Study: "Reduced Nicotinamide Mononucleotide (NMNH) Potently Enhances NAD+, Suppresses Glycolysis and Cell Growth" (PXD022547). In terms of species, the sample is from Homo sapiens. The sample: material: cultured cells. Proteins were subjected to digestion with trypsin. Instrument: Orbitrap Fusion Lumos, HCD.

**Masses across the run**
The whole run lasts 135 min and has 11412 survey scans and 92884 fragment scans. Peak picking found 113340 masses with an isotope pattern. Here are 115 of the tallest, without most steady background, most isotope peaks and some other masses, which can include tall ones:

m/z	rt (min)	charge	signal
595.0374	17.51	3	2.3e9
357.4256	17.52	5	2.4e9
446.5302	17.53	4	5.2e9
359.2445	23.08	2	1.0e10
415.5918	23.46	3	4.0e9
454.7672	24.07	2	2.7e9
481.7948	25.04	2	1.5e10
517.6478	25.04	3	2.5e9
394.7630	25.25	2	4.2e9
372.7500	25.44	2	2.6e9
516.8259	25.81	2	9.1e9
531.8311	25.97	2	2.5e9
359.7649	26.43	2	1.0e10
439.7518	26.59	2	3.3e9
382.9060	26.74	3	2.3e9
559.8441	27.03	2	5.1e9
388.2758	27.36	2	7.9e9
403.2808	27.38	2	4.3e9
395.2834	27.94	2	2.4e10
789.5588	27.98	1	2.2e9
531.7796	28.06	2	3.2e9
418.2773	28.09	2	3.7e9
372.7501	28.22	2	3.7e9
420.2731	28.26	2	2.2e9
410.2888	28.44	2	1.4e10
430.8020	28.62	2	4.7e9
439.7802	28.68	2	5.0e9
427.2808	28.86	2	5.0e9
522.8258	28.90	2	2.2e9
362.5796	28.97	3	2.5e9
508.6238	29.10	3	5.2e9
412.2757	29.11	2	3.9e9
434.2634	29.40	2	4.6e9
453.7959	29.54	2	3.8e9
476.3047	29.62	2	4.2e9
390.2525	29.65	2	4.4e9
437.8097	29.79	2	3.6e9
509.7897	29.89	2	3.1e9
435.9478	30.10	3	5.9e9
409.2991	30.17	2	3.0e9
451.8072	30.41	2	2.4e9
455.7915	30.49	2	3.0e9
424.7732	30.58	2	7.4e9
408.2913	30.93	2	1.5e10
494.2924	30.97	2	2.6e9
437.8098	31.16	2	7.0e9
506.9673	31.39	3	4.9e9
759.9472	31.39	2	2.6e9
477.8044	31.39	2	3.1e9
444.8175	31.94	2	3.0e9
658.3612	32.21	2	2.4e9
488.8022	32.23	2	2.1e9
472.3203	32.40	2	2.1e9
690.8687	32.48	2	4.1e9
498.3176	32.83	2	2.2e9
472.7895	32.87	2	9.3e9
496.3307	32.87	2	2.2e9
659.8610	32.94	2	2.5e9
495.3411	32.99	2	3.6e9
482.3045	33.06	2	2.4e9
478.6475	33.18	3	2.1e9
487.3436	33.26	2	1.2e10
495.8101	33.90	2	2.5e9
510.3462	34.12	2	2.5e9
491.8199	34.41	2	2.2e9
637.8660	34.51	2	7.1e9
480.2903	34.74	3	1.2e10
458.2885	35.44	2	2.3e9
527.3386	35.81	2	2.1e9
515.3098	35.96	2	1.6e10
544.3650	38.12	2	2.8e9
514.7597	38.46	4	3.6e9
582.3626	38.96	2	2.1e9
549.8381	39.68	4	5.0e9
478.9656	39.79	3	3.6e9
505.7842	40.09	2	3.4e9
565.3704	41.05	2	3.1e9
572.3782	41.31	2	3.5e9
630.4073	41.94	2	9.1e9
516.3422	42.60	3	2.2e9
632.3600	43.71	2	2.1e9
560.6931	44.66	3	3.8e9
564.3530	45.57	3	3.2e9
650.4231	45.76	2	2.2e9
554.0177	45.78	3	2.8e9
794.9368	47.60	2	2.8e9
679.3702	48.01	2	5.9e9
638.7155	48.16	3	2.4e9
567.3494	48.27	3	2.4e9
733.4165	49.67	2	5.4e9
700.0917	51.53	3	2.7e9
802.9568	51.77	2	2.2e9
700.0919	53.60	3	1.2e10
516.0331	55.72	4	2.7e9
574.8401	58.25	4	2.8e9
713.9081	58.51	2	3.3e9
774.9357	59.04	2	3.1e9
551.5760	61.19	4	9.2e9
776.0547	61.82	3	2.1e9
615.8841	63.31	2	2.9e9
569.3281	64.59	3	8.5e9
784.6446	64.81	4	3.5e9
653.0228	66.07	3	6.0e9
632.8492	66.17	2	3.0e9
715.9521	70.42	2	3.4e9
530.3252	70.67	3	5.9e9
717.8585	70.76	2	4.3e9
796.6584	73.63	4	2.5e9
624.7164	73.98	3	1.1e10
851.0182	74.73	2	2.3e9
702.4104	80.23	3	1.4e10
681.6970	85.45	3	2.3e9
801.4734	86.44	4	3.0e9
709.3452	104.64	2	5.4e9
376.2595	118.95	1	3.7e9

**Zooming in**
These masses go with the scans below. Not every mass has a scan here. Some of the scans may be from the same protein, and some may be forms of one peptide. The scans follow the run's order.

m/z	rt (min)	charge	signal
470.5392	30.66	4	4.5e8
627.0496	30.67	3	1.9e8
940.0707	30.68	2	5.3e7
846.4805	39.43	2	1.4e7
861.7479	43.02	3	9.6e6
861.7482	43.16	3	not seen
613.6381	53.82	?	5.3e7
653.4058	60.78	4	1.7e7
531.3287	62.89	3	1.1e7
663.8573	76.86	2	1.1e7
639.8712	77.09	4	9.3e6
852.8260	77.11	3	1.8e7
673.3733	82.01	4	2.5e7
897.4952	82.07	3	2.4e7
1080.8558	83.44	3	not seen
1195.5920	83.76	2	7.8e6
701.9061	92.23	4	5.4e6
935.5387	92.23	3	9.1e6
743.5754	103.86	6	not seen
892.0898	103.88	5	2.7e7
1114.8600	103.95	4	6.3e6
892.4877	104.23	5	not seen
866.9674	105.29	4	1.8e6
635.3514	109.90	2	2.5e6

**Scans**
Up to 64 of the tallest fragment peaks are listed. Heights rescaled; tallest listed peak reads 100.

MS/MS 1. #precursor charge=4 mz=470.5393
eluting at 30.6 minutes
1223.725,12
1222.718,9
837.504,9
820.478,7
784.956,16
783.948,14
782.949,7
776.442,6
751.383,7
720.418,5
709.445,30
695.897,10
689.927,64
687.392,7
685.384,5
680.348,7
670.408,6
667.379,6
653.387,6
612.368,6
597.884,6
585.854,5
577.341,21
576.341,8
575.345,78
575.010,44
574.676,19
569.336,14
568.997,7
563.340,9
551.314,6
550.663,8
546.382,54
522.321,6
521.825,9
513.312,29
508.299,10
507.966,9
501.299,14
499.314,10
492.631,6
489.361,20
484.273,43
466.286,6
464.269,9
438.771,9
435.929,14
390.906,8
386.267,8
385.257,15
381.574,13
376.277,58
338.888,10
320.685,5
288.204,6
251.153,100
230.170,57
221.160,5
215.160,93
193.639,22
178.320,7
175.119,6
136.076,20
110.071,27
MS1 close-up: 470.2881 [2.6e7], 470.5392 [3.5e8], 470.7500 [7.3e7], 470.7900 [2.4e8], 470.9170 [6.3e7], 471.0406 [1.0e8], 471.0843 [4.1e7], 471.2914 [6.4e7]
Fragment matches:
- 376.277: y1
- 489.361: y2
- 546.382: y3
- 709.445: y4
- 837.504: y5
- 597.884: y6++
- 689.927: y8++
- 193.639: b1++
- 501.299: b2
- 251.153: b2++
- 685.384: b4
- 521.825: b5++
- 585.854: b6++
- 390.906: b6+++
- 695.897: b8++
- 464.269: b8+++
- 820.478: y5-NH3
- 484.273: b2-NH3
- 513.312: b5-NH3++
- 577.341: b6-NH3++
- 466.286: p-NH3++++
- 670.408: internal-PSK(tmt)Q
- 136.076: Y immonium
- 230.170: tag ion
Plausible peptides:
  (tmt)-RDPSK(tmt)QYGLK(tmt): confident

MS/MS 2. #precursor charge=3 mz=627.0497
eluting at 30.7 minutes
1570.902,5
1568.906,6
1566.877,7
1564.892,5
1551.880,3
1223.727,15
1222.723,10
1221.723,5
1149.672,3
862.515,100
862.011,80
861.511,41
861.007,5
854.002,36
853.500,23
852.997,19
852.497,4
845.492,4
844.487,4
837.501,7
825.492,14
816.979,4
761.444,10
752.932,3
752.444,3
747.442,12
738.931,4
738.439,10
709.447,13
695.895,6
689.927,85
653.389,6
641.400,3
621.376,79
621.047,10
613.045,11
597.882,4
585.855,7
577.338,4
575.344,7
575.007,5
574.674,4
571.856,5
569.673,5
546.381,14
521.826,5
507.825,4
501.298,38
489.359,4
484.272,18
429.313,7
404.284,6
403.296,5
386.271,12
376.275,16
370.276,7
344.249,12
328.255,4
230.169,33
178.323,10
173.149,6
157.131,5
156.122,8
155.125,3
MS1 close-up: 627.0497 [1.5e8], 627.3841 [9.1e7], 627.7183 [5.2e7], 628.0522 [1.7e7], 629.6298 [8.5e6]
Same neutral mass as scan 1, in a different charge state and at about the same time. The peaks in common include scan 1's b8++, y1, y2, y3, y4, y5, y6++ and y8++.
Fragment matches:
- 376.275: y1
- 489.359: y2
- 546.381: y3
- 709.447: y4
- 837.501: y5
- 597.882: y6++
- 641.400: y7++
- 689.927: y8++
- 747.442: y9++
- 386.271: b1
- 501.298: b2
- 521.826: b5++
- 585.855: b6++
- 695.895: b8++
- 752.444: b9++
- 738.439: y9-H2O++
- 738.931: y9-NH3++
- 484.272: b2-NH3
- 577.338: b6-NH3++
- 621.047: p-H2O+++
- 621.376: p-NH3+++
- 230.169: tag ion
Plausible peptides:
  (tmt)-RDPSK(tmt)QYGLK(tmt): confident

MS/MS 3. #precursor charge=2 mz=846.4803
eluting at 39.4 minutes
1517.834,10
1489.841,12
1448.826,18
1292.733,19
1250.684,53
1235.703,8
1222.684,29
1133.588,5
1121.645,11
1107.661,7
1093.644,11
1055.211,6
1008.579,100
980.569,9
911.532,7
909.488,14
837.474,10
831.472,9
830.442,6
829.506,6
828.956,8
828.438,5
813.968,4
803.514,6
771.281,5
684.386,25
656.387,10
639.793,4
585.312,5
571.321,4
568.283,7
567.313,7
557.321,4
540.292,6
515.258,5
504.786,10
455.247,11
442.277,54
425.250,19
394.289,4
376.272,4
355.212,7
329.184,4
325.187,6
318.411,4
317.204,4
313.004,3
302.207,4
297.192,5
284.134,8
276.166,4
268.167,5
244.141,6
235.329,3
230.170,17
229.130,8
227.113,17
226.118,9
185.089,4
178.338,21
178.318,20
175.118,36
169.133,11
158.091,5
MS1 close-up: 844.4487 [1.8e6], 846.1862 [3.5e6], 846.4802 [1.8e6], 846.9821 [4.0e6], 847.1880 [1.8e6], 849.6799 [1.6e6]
Fragment matches:
- 175.118: y1
- 442.277: y4
- 571.321: y5
- 911.532: y9
- 1008.579: y10
- 1107.661: y11
- 1235.703: y13
- 1292.733: y14
- 1448.826: y16
- 244.141: b2
- 585.312: b7
- 684.386: b8
- 909.488: b11
- 455.247: b11++
- 504.786: b12++
- 1121.645: b13
- 1250.684: b14
- 1517.834: b17
- 158.091: y1-NH3
- 229.130: y2-NH3
- 425.250: y4-NH3
- 227.113: b2-NH3
- 284.134: b3-NH3
- 568.283: b7-NH3
- 656.387: a8
- 1093.644: a13
- 1222.684: a14
- 1489.841: a17
- 837.474: p-H2O++
- 226.118: internal-PGA
- 268.167: internal-AVP
- 325.187: internal-GAVP
- 567.313: internal-PGAVLE
Plausible peptides:
  SRGVGGAVPGAVLEPVAR: confident

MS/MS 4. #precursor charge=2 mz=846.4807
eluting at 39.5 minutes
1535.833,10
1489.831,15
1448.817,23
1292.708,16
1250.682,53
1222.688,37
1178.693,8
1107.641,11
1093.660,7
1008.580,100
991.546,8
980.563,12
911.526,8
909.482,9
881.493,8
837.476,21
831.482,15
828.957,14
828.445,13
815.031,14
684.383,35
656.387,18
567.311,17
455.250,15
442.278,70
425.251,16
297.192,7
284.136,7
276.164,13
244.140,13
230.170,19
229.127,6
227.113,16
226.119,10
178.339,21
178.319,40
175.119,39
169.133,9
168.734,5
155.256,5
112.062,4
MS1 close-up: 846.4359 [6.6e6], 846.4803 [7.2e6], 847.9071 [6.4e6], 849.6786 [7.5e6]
Same precursor as scan 3 and at about the same time. The peaks in common include scan 3's b14, y1, y4, y9, y10, y11, y14 and y16.
Fragment matches:
- 175.119: y1
- 442.278: y4
- 911.526: y9
- 1008.580: y10
- 1107.641: y11
- 1178.693: y12
- 1292.708: y14
- 1448.817: y16
- 244.140: b2
- 684.383: b8
- 909.482: b11
- 455.250: b11++
- 1250.682: b14
- 229.127: y2-NH3
- 425.251: y4-NH3
- 227.113: b2-NH3
- 284.136: b3-NH3
- 567.311: b7-H2O
- 991.546: b12-NH3
- 656.387: a8
- 881.493: a11
- 1222.688: a14
- 837.476: p-H2O++
- 226.119: internal-PGA
Plausible peptides:
  SRGVGGAVPGAVLEPVAR: confident

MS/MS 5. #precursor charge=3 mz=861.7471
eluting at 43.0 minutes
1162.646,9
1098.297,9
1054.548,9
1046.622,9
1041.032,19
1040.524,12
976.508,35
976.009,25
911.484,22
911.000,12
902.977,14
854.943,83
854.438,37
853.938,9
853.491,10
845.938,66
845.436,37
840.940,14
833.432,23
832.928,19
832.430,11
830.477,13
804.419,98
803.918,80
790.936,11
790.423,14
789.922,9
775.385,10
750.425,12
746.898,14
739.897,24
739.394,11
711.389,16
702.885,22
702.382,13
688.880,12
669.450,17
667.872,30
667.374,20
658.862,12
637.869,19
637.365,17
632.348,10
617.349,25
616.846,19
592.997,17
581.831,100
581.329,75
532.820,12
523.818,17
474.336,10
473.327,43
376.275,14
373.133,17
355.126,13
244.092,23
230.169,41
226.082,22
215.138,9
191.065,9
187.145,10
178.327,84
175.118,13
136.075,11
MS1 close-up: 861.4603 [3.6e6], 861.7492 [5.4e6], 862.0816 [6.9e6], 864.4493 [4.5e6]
Fragment matches:
- 191.065: y2
- 1046.622: b6
- 523.818: b6++
- 581.329: b7++
- 616.846: b8++
- 667.374: b9++
- 739.394: b11++
- 803.918: b12++
- 854.438: b13++
- 911.000: b14++
- 244.092: y3-H2O
- 373.133: y4-H2O
- 658.862: b9-NH3++
- 702.382: b10-NH3++
- 845.436: b13-H2O++
- 845.938: b13-NH3++
- 230.169: tag ion
- 581.831: b7++ iso1
- 617.349: b8++ iso1
- 667.872: b9++ iso1
- 702.885: b10-NH3++ iso1
- 804.419: b12++ iso1
Plausible peptides:
  (tmt)-ASK(tmt)TAEN(deam)ATSGETLEENEAGD: fairly confident

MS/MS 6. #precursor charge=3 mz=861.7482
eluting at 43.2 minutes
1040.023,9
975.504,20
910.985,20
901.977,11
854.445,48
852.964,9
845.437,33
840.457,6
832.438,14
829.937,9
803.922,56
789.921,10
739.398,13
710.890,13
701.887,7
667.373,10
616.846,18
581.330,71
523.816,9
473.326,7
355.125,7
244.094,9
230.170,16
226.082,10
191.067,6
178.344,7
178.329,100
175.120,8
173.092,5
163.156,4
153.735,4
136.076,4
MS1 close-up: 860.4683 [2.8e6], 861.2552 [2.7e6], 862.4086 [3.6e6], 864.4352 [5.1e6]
Same precursor as scan 5 and at about the same time. Recurring here: that scan's b7++, b8++, b9++, b11++, b12++, b13++, b14++ and y2.
Fragment matches:
- 191.067: y2
- 523.816: b6++
- 581.330: b7++
- 616.846: b8++
- 667.373: b9++
- 710.890: b10++
- 739.398: b11++
- 803.922: b12++
- 854.445: b13++
- 910.985: b14++
- 975.504: b15++
- 1040.023: b16++
- 244.094: y3-H2O
- 701.887: b10-H2O++
- 845.437: b13-H2O++
- 901.977: b14-H2O++
- 173.092: internal-TA
- 230.170: tag ion
Plausible peptides:
  (tmt)-ASK(tmt)TAEN(deam)ATSGETLEENEAGD: confident

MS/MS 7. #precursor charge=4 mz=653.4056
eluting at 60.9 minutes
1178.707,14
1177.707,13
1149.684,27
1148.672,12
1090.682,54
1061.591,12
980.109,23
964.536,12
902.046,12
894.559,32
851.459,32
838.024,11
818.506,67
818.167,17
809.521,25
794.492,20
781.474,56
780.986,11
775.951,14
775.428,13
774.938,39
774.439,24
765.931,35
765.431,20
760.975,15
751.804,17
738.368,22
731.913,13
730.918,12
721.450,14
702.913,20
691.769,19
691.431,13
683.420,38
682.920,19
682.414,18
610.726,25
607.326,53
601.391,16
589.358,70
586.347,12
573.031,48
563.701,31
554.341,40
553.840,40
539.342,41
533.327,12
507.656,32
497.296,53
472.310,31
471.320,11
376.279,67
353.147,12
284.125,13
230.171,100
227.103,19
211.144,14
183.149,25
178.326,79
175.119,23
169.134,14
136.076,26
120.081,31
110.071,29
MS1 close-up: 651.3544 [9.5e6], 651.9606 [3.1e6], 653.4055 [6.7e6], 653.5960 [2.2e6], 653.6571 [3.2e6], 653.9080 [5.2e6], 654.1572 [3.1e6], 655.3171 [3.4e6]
Fragment matches:
- 376.279: y1
- 539.342: y2
- 781.474: y4
- 894.559: y5
- 1090.682: y7
- 809.521: y10++
- 751.804: y13+++
- 497.296: b4++
- 760.975: b7++
- 507.656: b7+++
- 573.031: b9+++
- 610.726: b10+++
- 980.109: b11++
- 691.431: b12+++
- 136.076: Y immonium
- 230.171: tag ion
- 691.769: b12+++ iso1
Plausible peptides:
  (tmt)-QYK(tmt)DVAK(tmt)PVIELYK(tmt): confident

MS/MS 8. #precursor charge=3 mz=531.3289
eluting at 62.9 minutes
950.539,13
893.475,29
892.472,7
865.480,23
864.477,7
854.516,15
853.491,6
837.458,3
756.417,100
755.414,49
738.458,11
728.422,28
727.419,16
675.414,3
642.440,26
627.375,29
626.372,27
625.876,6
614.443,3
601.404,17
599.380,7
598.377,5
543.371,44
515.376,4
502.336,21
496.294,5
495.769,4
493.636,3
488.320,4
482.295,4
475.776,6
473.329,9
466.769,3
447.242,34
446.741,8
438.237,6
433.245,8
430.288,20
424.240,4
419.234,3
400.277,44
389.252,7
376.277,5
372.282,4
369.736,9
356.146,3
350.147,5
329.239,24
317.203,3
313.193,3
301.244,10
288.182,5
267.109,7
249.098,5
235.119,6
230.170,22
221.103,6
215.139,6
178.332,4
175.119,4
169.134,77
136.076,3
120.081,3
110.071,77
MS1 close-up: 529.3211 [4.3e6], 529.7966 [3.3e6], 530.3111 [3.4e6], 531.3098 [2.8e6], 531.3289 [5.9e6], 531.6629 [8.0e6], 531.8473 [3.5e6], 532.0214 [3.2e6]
Fragment matches:
- 389.252: y3
- 502.336: y4
- 601.404: y5
- 738.458: y6
- 369.736: y6++
- 853.491: y7
- 950.539: y8
- 475.776: y8++
- 317.203: b1
- 430.288: b2
- 543.371: b3
- 642.440: b4
- 854.516: b6
- 496.294: b7++
- 466.769: y8-H2O++
- 515.376: a3
- 614.443: a4
- 350.147: internal-PDH
- 110.071: H immonium
- 230.170: tag ion
Plausible peptides:
  (tmt)-SLLVPDHVITRL: confident

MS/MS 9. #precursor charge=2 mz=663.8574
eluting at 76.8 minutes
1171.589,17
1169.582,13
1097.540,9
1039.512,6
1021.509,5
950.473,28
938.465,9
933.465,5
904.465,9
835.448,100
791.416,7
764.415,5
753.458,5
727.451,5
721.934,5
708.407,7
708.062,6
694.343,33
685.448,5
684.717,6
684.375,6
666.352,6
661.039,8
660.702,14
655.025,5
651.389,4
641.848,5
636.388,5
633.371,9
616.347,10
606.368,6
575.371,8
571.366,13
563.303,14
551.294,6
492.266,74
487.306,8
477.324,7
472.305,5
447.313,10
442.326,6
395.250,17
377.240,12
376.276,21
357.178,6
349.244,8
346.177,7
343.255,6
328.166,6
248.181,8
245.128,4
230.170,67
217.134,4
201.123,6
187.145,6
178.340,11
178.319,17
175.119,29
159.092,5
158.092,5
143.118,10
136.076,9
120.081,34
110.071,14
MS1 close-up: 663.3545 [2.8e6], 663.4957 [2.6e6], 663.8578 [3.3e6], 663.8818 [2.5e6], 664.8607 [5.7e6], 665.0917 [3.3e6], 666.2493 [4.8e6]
Fragment matches:
- 175.119: y1
- 633.371: y5
- 764.415: y6
- 835.448: y7
- 950.473: y8
- 377.240: b1
- 492.266: b2
- 563.303: b3
- 694.343: b4
- 938.465: b6
- 1039.512: b7
- 158.092: y1-NH3
- 616.347: y5-NH3
- 1021.509: b7-H2O
- 349.244: a1
- 666.352: a4
- 217.134: internal-PF-CO
- 245.128: internal-PF
- 328.166: internal-PFT-H2O
- 346.177: internal-PFT
- 120.081: F immonium
- 230.170: tag ion
Plausible peptides:
  (tmt)-FDAMPFTLR: confident

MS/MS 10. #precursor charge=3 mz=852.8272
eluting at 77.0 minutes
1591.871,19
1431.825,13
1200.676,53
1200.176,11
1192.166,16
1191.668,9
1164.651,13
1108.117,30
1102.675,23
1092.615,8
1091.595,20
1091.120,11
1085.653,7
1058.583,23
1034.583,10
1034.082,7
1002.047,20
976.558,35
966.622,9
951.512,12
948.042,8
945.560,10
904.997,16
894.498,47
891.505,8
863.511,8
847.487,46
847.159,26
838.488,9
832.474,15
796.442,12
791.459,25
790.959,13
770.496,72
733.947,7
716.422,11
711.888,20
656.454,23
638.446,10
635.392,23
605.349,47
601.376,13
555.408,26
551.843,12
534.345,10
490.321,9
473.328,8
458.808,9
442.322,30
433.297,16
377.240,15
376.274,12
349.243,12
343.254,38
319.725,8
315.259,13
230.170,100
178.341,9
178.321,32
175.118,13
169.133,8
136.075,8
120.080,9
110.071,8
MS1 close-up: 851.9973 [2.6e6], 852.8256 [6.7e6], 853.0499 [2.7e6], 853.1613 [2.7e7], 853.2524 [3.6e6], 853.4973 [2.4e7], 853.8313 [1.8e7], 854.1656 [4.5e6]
Fragment matches:
- 376.274: y1
- 433.297: y2
- 534.345: y3
- 635.392: y4
- 976.558: y7
- 1091.595: y8
- 1034.082: y14++
- 377.240: b1
- 490.321: b2
- 605.349: b3
- 832.474: b5
- 945.560: b6
- 790.959: b9++
- 904.997: b11++
- 1091.120: b15++
- 1431.825: y9-NH3
- 716.422: y9-NH3++
- 349.243: a1
- 847.159: p-NH3+++
- 120.080: F immonium
- 136.075: Y immonium
- 230.170: tag ion
- 791.459: b9++ iso1
- 847.487: p-NH3+++ iso1
- 1034.583: y14++ iso1
Plausible peptides:
  (tmt)-FLDINLYK(tmt)DNNITTGK(tmt): confident

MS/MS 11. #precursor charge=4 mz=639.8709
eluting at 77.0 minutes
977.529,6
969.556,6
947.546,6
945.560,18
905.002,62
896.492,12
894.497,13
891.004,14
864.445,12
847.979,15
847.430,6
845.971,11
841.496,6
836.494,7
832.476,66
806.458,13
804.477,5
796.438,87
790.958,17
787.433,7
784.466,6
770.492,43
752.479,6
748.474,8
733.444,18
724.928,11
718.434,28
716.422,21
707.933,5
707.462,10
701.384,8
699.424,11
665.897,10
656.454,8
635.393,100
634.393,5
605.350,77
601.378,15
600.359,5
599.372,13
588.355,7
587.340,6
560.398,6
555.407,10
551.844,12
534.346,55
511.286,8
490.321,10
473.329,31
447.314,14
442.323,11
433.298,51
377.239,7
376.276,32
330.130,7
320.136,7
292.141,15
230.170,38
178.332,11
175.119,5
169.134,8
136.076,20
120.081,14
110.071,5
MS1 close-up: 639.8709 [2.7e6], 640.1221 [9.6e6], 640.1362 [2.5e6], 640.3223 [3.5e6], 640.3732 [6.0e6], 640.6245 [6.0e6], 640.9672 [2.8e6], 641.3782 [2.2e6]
Same neutral mass as scan 10, in a different charge state and at about the same time. Recurring here: scan 10's b5, b6, b9++, b11++, y1, y2, y3 and y4.
Fragment matches:
- 376.276: y1
- 433.298: y2
- 534.346: y3
- 635.393: y4
- 748.474: y5
- 724.928: y9++
- 806.458: y10++
- 377.239: b1
- 490.321: b2
- 605.350: b3
- 718.434: b4
- 832.476: b5
- 945.560: b6
- 733.444: b8++
- 790.958: b9++
- 847.979: b10++
- 905.002: b11++
- 587.340: b3-H2O
- 896.492: b11-NH3++
- 804.477: a5
- 120.081: F immonium
- 136.076: Y immonium
- 230.170: tag ion
Plausible peptides:
  (tmt)-FLDINLYK(tmt)DNNITTGK(tmt): confident

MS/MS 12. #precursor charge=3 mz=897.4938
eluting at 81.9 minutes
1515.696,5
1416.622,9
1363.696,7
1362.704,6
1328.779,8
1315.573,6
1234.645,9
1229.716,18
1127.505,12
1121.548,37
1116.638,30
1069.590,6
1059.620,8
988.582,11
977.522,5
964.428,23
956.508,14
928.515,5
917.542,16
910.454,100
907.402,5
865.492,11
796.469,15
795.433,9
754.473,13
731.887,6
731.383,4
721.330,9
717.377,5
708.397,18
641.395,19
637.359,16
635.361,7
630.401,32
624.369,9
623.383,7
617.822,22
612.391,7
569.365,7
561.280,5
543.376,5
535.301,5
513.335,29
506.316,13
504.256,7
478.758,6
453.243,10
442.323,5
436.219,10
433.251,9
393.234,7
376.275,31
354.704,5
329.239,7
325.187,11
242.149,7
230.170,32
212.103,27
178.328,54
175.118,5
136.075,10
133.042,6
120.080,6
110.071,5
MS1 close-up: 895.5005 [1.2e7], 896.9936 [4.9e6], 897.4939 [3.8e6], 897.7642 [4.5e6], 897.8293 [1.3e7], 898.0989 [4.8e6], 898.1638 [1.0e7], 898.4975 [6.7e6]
Fragment matches:
- 376.275: y1
- 513.335: y2
- 641.395: y3
- 754.473: y4
- 917.542: y5
- 988.582: y6
- 1059.620: y7
- 1116.638: y8
- 1229.716: y9
- 1328.779: y10
- 393.234: b1
- 506.316: b2
- 637.359: b3
- 708.397: b4
- 795.433: b5
- 910.454: b6
- 1121.548: b8
- 1234.645: b9
- 1362.704: b10
- 623.383: y3-H2O
- 624.369: y3-NH3
- 212.103: internal-PN
- 242.149: internal-LQ
- 325.187: internal-PNL
- 453.243: internal-PNLQ
- 110.071: H immonium
- 136.075: Y immonium
- 230.170: tag ion
- 1363.696: b10 iso1
Plausible peptides:
  (tmt)-YLMASDPNLQVLGAAYIQHK(tmt): confident

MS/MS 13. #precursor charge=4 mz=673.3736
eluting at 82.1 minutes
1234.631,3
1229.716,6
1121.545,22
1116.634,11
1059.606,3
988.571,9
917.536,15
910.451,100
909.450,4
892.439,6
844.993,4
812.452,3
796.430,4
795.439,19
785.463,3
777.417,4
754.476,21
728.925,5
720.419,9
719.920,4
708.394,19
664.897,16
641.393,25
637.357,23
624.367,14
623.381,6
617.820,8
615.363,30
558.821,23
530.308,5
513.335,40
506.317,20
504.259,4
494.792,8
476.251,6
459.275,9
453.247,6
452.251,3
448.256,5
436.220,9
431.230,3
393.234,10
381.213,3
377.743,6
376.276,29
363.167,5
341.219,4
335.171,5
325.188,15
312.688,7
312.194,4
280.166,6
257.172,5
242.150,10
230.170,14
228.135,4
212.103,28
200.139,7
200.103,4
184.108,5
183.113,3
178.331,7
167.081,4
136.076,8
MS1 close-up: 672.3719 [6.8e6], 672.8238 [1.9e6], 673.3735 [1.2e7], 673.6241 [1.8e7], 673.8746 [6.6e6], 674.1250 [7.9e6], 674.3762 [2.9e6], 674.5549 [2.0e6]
Same neutral mass as scan 12, at another charge and at about the same time. The peaks in common include scan 12's y2, y3, y4, y5, y6, y7, y8 and y9.
Fragment matches:
- 376.276: y1
- 513.335: y2
- 257.172: y2++
- 641.393: y3
- 754.476: y4
- 377.743: y4++
- 917.536: y5
- 459.275: y5++
- 988.571: y6
- 494.792: y6++
- 1059.606: y7
- 530.308: y7++
- 1116.634: y8
- 558.821: y8++
- 1229.716: y9
- 615.363: y9++
- 664.897: y10++
- 728.925: y11++
- 785.463: y12++
- 393.234: b1
- 506.317: b2
- 637.357: b3
- 708.394: b4
- 910.451: b6
- 1121.545: b8
- 1234.631: b9
- 623.381: y3-H2O
- 624.367: y3-NH3
- 312.688: y3-NH3++
- 720.419: y11-NH3++
- 777.417: b5-H2O
- 892.439: b6-H2O
- 184.108: internal-PN-CO
- 200.103: internal-GAA
- 200.139: internal-NL-CO
- 212.103: internal-PN
- 228.135: internal-NL
- 242.150: internal-LQ
- 325.188: internal-PNL
- 341.219: internal-LQV
- 363.167: internal-GAAY
- 453.247: internal-PNLQ
- 476.251: internal-AYIQ
- 136.076: Y immonium
- 230.170: tag ion
Plausible peptides:
  (tmt)-YLMASDPNLQVLGAAYIQHK(tmt): confident

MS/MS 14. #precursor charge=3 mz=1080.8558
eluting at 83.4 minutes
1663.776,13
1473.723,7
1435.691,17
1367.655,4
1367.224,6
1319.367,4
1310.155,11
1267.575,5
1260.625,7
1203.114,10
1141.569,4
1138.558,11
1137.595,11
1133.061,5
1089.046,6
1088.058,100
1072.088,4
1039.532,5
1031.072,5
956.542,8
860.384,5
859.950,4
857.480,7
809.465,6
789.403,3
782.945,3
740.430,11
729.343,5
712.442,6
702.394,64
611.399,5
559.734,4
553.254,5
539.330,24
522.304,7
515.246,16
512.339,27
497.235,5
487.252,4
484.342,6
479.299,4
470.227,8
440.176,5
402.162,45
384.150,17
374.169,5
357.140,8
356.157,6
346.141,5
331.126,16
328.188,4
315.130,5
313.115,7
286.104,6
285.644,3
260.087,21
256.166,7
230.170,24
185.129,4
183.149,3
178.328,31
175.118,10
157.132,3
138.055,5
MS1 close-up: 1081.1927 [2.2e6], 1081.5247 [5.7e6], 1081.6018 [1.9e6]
Fragment matches: none
Plausible peptides: unknown

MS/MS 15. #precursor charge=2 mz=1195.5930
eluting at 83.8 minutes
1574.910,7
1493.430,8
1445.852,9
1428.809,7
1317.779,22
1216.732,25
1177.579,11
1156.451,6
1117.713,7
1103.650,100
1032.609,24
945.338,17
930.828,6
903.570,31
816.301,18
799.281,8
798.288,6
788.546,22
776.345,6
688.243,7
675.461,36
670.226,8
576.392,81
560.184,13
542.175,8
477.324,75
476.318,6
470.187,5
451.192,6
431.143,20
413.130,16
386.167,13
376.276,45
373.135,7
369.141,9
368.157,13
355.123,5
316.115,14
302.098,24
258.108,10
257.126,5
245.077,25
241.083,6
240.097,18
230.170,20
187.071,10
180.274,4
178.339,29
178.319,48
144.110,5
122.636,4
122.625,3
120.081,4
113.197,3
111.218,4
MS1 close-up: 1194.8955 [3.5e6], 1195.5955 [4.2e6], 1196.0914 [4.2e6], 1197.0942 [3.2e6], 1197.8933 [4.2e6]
Fragment matches:
- 376.276: y1
- 477.324: y2
- 576.392: y3
- 675.461: y4
- 788.546: y5
- 903.570: y6
- 1032.609: y7
- 1103.650: y8
- 1216.732: y9
- 1317.779: y10
- 1445.852: y11
- 187.071: b2
- 316.115: b3
- 431.143: b4
- 560.184: b5
- 688.243: b6
- 816.301: b7
- 945.338: b8
- 1428.809: y11-NH3
- 413.130: b4-H2O
- 542.175: b5-H2O
- 670.226: b6-H2O
- 798.288: b7-H2O
- 799.281: b7-NH3
- 1156.451: b10-H2O
- 240.097: internal-EQ-H2O
- 245.077: internal-ED
- 257.126: internal-QQ
- 258.108: internal-EQ
- 302.098: internal-GED
- 355.123: internal-DEQ-H2O
- 368.157: internal-EQQ-H2O
- 373.135: internal-DEQ
- 386.167: internal-EQQ
- 230.170: tag ion
Plausible peptides:
  (ac)-SGEDEQQEQTIAEDLVVTK(tmt): confident

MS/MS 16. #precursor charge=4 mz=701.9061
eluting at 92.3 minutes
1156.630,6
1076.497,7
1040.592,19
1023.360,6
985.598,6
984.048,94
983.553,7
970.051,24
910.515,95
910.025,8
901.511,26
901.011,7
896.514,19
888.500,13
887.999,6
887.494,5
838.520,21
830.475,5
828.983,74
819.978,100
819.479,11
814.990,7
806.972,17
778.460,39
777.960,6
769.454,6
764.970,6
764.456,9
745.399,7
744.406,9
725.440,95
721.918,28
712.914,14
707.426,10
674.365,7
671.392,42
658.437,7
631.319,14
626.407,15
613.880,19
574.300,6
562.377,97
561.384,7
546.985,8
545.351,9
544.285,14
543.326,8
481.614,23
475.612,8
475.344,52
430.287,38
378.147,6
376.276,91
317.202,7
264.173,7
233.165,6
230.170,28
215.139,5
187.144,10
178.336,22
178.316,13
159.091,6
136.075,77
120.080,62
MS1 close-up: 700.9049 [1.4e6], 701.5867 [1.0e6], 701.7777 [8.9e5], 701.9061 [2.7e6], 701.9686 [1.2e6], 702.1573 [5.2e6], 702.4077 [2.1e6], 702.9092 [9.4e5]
Fragment matches:
- 376.276: y1
- 475.344: y2
- 562.377: y3
- 725.440: y4
- 838.520: y5
- 985.598: y6
- 317.202: b1
- 430.287: b2
- 626.407: b4
- 613.880: b7++
- 671.392: b8++
- 721.918: b9++
- 778.460: b10++
- 828.983: b11++
- 910.515: b12++
- 984.048: b13++
- 1040.592: b14++
- 545.351: y3-NH3
- 707.426: y4-H2O
- 712.914: b9-H2O++
- 769.454: b10-H2O++
- 819.978: b11-H2O++
- 901.511: b12-H2O++
- 1156.630: b16-H2O++
- 187.144: internal-TL-CO
- 215.139: internal-TL
- 120.080: F immonium
- 136.075: Y immonium
- 230.170: tag ion
Plausible peptides:
  (tmt)-SIPVNEK(tmt)DTLTYFIYSVK(tmt): confident

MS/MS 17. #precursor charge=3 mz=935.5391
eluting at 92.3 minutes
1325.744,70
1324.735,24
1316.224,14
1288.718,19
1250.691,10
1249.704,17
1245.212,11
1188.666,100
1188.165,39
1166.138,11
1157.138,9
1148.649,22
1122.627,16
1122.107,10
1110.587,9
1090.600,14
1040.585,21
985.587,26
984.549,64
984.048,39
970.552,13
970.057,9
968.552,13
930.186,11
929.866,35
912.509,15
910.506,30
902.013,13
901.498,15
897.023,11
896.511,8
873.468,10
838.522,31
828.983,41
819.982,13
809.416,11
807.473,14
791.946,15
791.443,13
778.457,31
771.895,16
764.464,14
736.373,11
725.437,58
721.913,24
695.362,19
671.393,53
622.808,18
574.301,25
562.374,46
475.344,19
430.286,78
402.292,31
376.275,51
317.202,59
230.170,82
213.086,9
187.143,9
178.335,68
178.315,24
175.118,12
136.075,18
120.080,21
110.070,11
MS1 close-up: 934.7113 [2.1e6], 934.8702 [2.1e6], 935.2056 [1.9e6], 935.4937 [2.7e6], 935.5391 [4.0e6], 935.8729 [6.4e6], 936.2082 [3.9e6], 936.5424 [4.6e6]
The same neutral mass as scan 16, in a different charge state and at about the same time. Shared peaks include that scan's b13++, b14++, y1, y2, y3, y4, y5 and y6.
Fragment matches:
- 376.275: y1
- 475.344: y2
- 562.374: y3
- 725.437: y4
- 838.522: y5
- 985.587: y6
- 1148.649: y7
- 1249.704: y8
- 968.552: y12++
- 1188.165: y16++
- 317.202: b1
- 430.286: b2
- 671.393: b8++
- 721.913: b9++
- 778.457: b10++
- 828.983: b11++
- 910.506: b12++
- 984.048: b13++
- 1040.585: b14++
- 1122.107: b15++
- 1324.735: b8-NH3
- 819.982: b11-H2O++
- 901.498: b12-H2O++
- 902.013: b12-NH3++
- 1157.138: b16-NH3++
- 402.292: a2
- 929.866: p-NH3+++
- 120.080: F immonium
- 136.075: Y immonium
- 230.170: tag ion
- 984.549: b13++ iso1
- 1188.666: y16++ iso1
Plausible peptides:
  (tmt)-SIPVNEK(tmt)DTLTYFIYSVK(tmt): confident

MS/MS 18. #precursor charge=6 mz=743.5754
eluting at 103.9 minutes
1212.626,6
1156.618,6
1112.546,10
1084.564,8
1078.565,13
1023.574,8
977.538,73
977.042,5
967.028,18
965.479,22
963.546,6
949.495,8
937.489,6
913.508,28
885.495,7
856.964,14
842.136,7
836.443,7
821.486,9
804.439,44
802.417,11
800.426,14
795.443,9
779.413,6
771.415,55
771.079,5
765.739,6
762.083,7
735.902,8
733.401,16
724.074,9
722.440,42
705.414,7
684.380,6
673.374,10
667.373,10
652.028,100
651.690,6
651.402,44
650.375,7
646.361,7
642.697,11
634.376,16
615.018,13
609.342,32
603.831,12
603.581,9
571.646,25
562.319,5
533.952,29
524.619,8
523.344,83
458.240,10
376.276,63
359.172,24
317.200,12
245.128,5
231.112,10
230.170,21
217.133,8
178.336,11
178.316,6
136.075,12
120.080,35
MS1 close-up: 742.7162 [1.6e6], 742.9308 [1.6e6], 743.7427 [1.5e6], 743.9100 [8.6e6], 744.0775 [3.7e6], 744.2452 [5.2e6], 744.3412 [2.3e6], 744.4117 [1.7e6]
Fragment matches:
- 376.276: y1
- 523.344: y2
- 651.402: y3
- 722.440: y4
- 885.495: y11++
- 967.028: y12++
- 1023.574: y13++
- 667.373: b8++
- 735.902: b9++
- 800.426: b10++
- 533.952: b10+++
- 856.964: b11++
- 571.646: b11+++
- 913.508: b12++
- 609.342: b12+++
- 977.538: b13++
- 652.028: b13+++
- 684.380: b14+++
- 733.401: b15+++
- 1156.618: b16++
- 771.415: b16+++
- 804.439: b17+++
- 842.136: b18+++
- 634.376: y3-NH3
- 705.414: y4-NH3
- 217.133: internal-PF-CO
- 245.128: internal-PF
- 359.172: internal-PFN
- 458.240: internal-PFNV
- 650.375: internal-YEK(tmt)
- 673.374: internal-EK(tmt)EG
- 779.413: internal-YEK(tmt)E
- 120.080: F immonium
- 136.075: Y immonium
- 230.170: tag ion
Plausible peptides:
  (tmt)-MGVVEC(cam)AK(tmt)HELLQPFNVLYEK(tmt)EGEFVAQFK(tmt): confident

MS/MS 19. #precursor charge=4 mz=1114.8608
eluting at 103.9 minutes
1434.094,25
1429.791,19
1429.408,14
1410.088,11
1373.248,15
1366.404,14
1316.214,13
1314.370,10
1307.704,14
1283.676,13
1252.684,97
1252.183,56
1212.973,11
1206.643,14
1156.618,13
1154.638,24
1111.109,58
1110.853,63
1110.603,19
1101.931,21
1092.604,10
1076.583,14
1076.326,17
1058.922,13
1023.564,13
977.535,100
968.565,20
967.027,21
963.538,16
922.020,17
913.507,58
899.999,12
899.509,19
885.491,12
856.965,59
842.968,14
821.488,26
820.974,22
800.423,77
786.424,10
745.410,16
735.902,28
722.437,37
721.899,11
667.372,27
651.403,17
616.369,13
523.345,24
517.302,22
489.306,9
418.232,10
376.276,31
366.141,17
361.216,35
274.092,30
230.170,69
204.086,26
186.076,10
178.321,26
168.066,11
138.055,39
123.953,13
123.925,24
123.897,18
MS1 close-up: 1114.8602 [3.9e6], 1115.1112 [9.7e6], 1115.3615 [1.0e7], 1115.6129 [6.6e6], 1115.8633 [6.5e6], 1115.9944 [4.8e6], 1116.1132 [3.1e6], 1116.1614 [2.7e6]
The same neutral mass as scan 18, at another charge and at about the same time. Recurring here: that scan's b16++, y1, y2, y3, y4, y11++, y12++ and y13++.
Fragment matches:
- 376.276: y1
- 523.345: y2
- 651.403: y3
- 722.437: y4
- 1154.638: y8
- 1283.676: y9
- 820.974: y10++
- 885.491: y11++
- 967.027: y12++
- 1023.564: y13++
- 1252.183: y17++
- 1316.214: y18++
- 418.232: b2
- 517.302: b3
- 616.369: b4
- 745.410: b5
- 667.372: b8++
- 735.902: b9++
- 800.423: b10++
- 856.965: b11++
- 913.507: b12++
- 977.535: b13++
- 1156.618: b16++
- 1307.704: y18-NH3++
- 489.306: a3
- 1110.603: p-NH3++++
- 230.170: tag ion
- 1110.853: p-NH3++++ iso1
- 1111.109: p-NH3++++ iso2
- 1252.684: y17++ iso1
Plausible peptides:
  (tmt)-MGVVEC(cam)AK(tmt)HELLQPFNVLYEK(tmt)EGEFVAQFK(tmt): confident

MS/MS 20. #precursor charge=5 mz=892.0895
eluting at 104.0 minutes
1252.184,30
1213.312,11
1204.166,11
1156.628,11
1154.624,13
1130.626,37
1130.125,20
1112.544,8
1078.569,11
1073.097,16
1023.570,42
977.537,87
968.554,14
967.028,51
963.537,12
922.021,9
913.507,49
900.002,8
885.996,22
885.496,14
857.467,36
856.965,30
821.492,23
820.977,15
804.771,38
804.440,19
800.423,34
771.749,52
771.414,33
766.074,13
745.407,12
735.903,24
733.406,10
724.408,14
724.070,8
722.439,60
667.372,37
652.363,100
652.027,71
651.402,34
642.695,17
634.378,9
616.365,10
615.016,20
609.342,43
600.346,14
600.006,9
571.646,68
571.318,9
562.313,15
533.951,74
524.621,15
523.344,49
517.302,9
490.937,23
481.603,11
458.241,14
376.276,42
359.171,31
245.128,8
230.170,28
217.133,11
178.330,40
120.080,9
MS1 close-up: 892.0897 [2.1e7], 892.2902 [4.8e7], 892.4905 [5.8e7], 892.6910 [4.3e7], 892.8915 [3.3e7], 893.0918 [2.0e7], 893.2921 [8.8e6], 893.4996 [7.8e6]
The same neutral mass as scan 18, at another charge and at about the same time. Shared peaks include that scan's b17+++, y1, y2, y3, y4, y11++, y12++ and y13++.
Fragment matches:
- 376.276: y1
- 523.344: y2
- 651.402: y3
- 722.439: y4
- 820.977: y10++
- 885.496: y11++
- 967.028: y12++
- 1023.570: y13++
- 1073.097: y14++
- 1130.125: y15++
- 1252.184: y17++
- 517.302: b3
- 616.365: b4
- 745.407: b5
- 667.372: b8++
- 735.903: b9++
- 490.937: b9+++
- 800.423: b10++
- 533.951: b10+++
- 856.965: b11++
- 571.646: b11+++
- 913.507: b12++
- 609.342: b12+++
- 977.537: b13++
- 652.027: b13+++
- 733.406: b15+++
- 1156.628: b16++
- 771.414: b16+++
- 804.440: b17+++
- 634.378: y3-NH3
- 217.133: internal-PF-CO
- 245.128: internal-PF
- 359.171: internal-PFN
- 458.241: internal-PFNV
- 120.080: F immonium
- 230.170: tag ion
- 652.363: b13+++ iso1
- 771.749: b16+++ iso1
- 804.771: b17+++ iso1
- 857.467: b11++ iso1
- 885.996: y11++ iso1
- 1130.626: y15++ iso1
Plausible peptides:
  (tmt)-MGVVEC(cam)AK(tmt)HELLQPFNVLYEK(tmt)EGEFVAQFK(tmt): confident

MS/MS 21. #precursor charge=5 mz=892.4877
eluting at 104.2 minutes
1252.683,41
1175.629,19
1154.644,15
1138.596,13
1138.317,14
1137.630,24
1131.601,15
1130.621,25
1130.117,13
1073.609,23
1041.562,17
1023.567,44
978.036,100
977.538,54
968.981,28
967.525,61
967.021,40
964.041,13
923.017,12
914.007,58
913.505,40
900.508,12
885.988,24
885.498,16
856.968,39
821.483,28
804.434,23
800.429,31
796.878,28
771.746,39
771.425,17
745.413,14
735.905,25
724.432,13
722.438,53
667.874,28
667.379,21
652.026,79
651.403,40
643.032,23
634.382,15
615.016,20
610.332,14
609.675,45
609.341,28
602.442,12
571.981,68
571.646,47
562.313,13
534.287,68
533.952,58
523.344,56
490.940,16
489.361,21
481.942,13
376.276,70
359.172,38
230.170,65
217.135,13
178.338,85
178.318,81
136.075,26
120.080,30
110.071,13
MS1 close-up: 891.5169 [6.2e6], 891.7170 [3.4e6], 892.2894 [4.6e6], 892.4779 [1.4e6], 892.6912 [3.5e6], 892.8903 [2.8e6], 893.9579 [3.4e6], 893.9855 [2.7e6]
Fragment matches:
- 376.276: y1
- 523.344: y2
- 651.403: y3
- 722.438: y4
- 1154.644: y8
- 885.498: y11++
- 967.021: y12++
- 1023.567: y13++
- 1130.621: y15++
- 1252.683: y17++
- 745.413: b5
- 667.379: b8++
- 735.905: b9++
- 490.940: b9+++
- 800.429: b10++
- 533.952: b10+++
- 856.968: b11++
- 571.646: b11+++
- 913.505: b12++
- 609.341: b12+++
- 977.538: b13++
- 652.026: b13+++
- 771.746: b16+++
- 634.382: y3-NH3
- 1137.630: y8-NH3
- 110.071: H immonium
- 120.080: F immonium
- 136.075: Y immonium
- 230.170: tag ion
- 534.287: b10+++ iso1
- 571.981: b11+++ iso1
- 609.675: b12+++ iso1
- 667.874: b8++ iso1
- 914.007: b12++ iso1
- 967.525: y12++ iso1
- 978.036: b13++ iso1
Plausible peptides:
  (tmt)-MGVVEC(cam)AK(tmt)HELLQPFN(deam)VLYEK(tmt)EGEFVAQFK(tmt) via the M+1 peak: fairly confident

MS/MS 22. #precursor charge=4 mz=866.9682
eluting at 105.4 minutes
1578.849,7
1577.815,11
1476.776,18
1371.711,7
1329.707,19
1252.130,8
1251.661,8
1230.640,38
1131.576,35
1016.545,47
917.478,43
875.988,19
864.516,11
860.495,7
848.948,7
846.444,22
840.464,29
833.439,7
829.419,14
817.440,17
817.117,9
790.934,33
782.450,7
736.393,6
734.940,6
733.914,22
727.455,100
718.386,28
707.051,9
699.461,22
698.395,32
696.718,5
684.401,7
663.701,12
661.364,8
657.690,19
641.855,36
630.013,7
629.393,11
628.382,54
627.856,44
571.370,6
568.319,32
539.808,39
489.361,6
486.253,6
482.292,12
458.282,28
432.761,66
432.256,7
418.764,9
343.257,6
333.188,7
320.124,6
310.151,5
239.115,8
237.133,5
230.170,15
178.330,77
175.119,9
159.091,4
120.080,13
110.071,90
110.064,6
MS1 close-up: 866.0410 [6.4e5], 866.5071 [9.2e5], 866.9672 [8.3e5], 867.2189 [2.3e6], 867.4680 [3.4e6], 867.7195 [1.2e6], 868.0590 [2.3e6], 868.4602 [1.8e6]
Fragment matches:
- 175.119: y1
- 333.188: y3
- 432.256: y4
- 661.364: y6
- 718.386: y7
- 846.444: y8
- 917.478: y9
- 1016.545: y10
- 1131.576: y11
- 1230.640: y12
- 1329.707: y13
- 1476.776: y14
- 1577.815: y15
- 343.257: b1
- 458.282: b2
- 571.370: b3
- 628.382: b4
- 727.455: b5
- 864.516: b6
- 432.761: b6++
- 482.292: b7++
- 539.808: b8++
- 568.319: b9++
- 641.855: b10++
- 698.395: b11++
- 733.914: b12++
- 790.934: b13++
- 840.464: b14++
- 875.988: b15++
- 630.013: b16+++
- 663.701: b17+++
- 817.117: b21+++
- 829.419: y8-NH3
- 848.948: y16-H2O++
- 699.461: a5
- 237.133: internal-VH
- 239.115: internal-HT
- 310.151: internal-AHT
- 320.124: internal-DGF
- 110.071: H immonium
- 120.080: F immonium
- 230.170: tag ion
Plausible peptides:
  (tmt)-IDLGVHVDGFIANVAHTFVVDVAQGTQVTGR: confident

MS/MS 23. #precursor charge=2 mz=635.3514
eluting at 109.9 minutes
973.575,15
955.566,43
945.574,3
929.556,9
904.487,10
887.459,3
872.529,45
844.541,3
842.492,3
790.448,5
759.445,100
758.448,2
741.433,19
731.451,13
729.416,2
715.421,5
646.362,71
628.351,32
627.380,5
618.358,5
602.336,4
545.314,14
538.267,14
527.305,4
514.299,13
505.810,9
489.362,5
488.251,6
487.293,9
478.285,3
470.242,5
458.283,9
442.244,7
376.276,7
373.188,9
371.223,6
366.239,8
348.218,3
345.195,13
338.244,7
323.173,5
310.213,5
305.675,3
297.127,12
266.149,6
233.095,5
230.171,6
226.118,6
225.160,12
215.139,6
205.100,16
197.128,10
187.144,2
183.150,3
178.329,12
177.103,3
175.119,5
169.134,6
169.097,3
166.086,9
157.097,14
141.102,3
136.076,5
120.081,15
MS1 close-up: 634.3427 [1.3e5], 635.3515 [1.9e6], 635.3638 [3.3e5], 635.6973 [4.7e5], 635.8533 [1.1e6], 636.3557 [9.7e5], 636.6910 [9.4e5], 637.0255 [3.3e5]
Fragment matches:
- 166.086: y1
- 297.127: y2
- 345.195: b1
- 458.283: b2
- 545.314: b3
- 646.362: b4
- 759.445: b5
- 872.529: b6
- 973.575: b7
- 527.305: b3-H2O
- 628.351: b4-H2O
- 741.433: b5-H2O
- 955.566: b7-H2O
- 731.451: a5
- 187.144: internal-TL-CO
- 197.128: internal-TL-H2O
- 205.100: internal-TM-CO
- 215.139: internal-TL
- 233.095: internal-TM
- 120.081: F immonium
- 230.171: tag ion
Plausible peptides:
  (tmt)-DLSTLLTMF: confident

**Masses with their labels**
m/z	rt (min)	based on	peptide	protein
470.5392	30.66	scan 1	(tmt)-RDPSK(tmt)QYGLK(tmt)	PA2G4
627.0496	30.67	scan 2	(tmt)-RDPSK(tmt)QYGLK(tmt)	PA2G4
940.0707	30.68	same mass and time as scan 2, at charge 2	(tmt)-RDPSK(tmt)QYGLK(tmt)	PA2G4
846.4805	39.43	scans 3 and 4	SRGVGGAVPGAVLEPVAR	PKP3
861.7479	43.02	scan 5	(tmt)-ASK(tmt)TAEN(deam)ATSGETLEENEAGD	PA2G4
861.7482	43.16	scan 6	(tmt)-ASK(tmt)TAEN(deam)ATSGETLEENEAGD	PA2G4
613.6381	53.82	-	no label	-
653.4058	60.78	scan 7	(tmt)-QYK(tmt)DVAK(tmt)PVIELYK(tmt)	AK4
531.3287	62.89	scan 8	(tmt)-SLLVPDHVITRL	AK4
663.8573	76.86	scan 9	(tmt)-FDAMPFTLR	PA2G4
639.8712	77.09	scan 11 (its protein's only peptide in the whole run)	(tmt)-FLDINLYK(tmt)DNNITTGK(tmt)	CTPS2 (rests on one peptide)
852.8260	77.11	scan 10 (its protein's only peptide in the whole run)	(tmt)-FLDINLYK(tmt)DNNITTGK(tmt)	CTPS2 (rests on one peptide)
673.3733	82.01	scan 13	(tmt)-YLMASDPNLQVLGAAYIQHK(tmt)	PKP3
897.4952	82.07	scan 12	(tmt)-YLMASDPNLQVLGAAYIQHK(tmt)	PKP3
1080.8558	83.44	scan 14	no label	-
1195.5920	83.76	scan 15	(ac)-SGEDEQQEQTIAEDLVVTK(tmt)	PA2G4
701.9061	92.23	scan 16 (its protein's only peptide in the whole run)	(tmt)-SIPVNEK(tmt)DTLTYFIYSVK(tmt)	SAP30 (rests on one peptide)
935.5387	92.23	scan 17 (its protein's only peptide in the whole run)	(tmt)-SIPVNEK(tmt)DTLTYFIYSVK(tmt)	SAP30 (rests on one peptide)
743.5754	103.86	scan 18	(tmt)-MGVVEC(cam)AK(tmt)HELLQPFNVLYEK(tmt)EGEFVAQFK(tmt)	PA2G4
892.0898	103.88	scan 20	(tmt)-MGVVEC(cam)AK(tmt)HELLQPFNVLYEK(tmt)EGEFVAQFK(tmt)	PA2G4
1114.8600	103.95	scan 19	(tmt)-MGVVEC(cam)AK(tmt)HELLQPFNVLYEK(tmt)EGEFVAQFK(tmt)	PA2G4
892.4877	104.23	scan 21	(tmt)-MGVVEC(cam)AK(tmt)HELLQPFN(deam)VLYEK(tmt)EGEFVAQFK(tmt) via the M+1 peak	PA2G4
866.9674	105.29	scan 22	(tmt)-IDLGVHVDGFIANVAHTFVVDVAQGTQVTGR	PA2G4
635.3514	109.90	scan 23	(tmt)-DLSTLLTMF	PEX5

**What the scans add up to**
- Scans 1, 2, 5, 6, 9, 15, 18, 19, 20, 21 and 22: 6 peptides of Proliferation-associated protein 2G4 (PA2G4, Q9UQ80). These scans cover residues 2-20, 108-138, 249-258, 273-281, 291-320 and 374-394 of its 394 residues.
- Scans 3, 4, 12 and 13: 2 peptides of Plakophilin-3 (PKP3, Q9Y446). These scans cover residues 260-277 and 327-346 of its 797 residues.
- Scans 7 and 8: 2 peptides of Adenylate kinase 4, mitochondrial (AK4, P27144). These scans cover residues 61-72 and 173-186 of its 223 residues.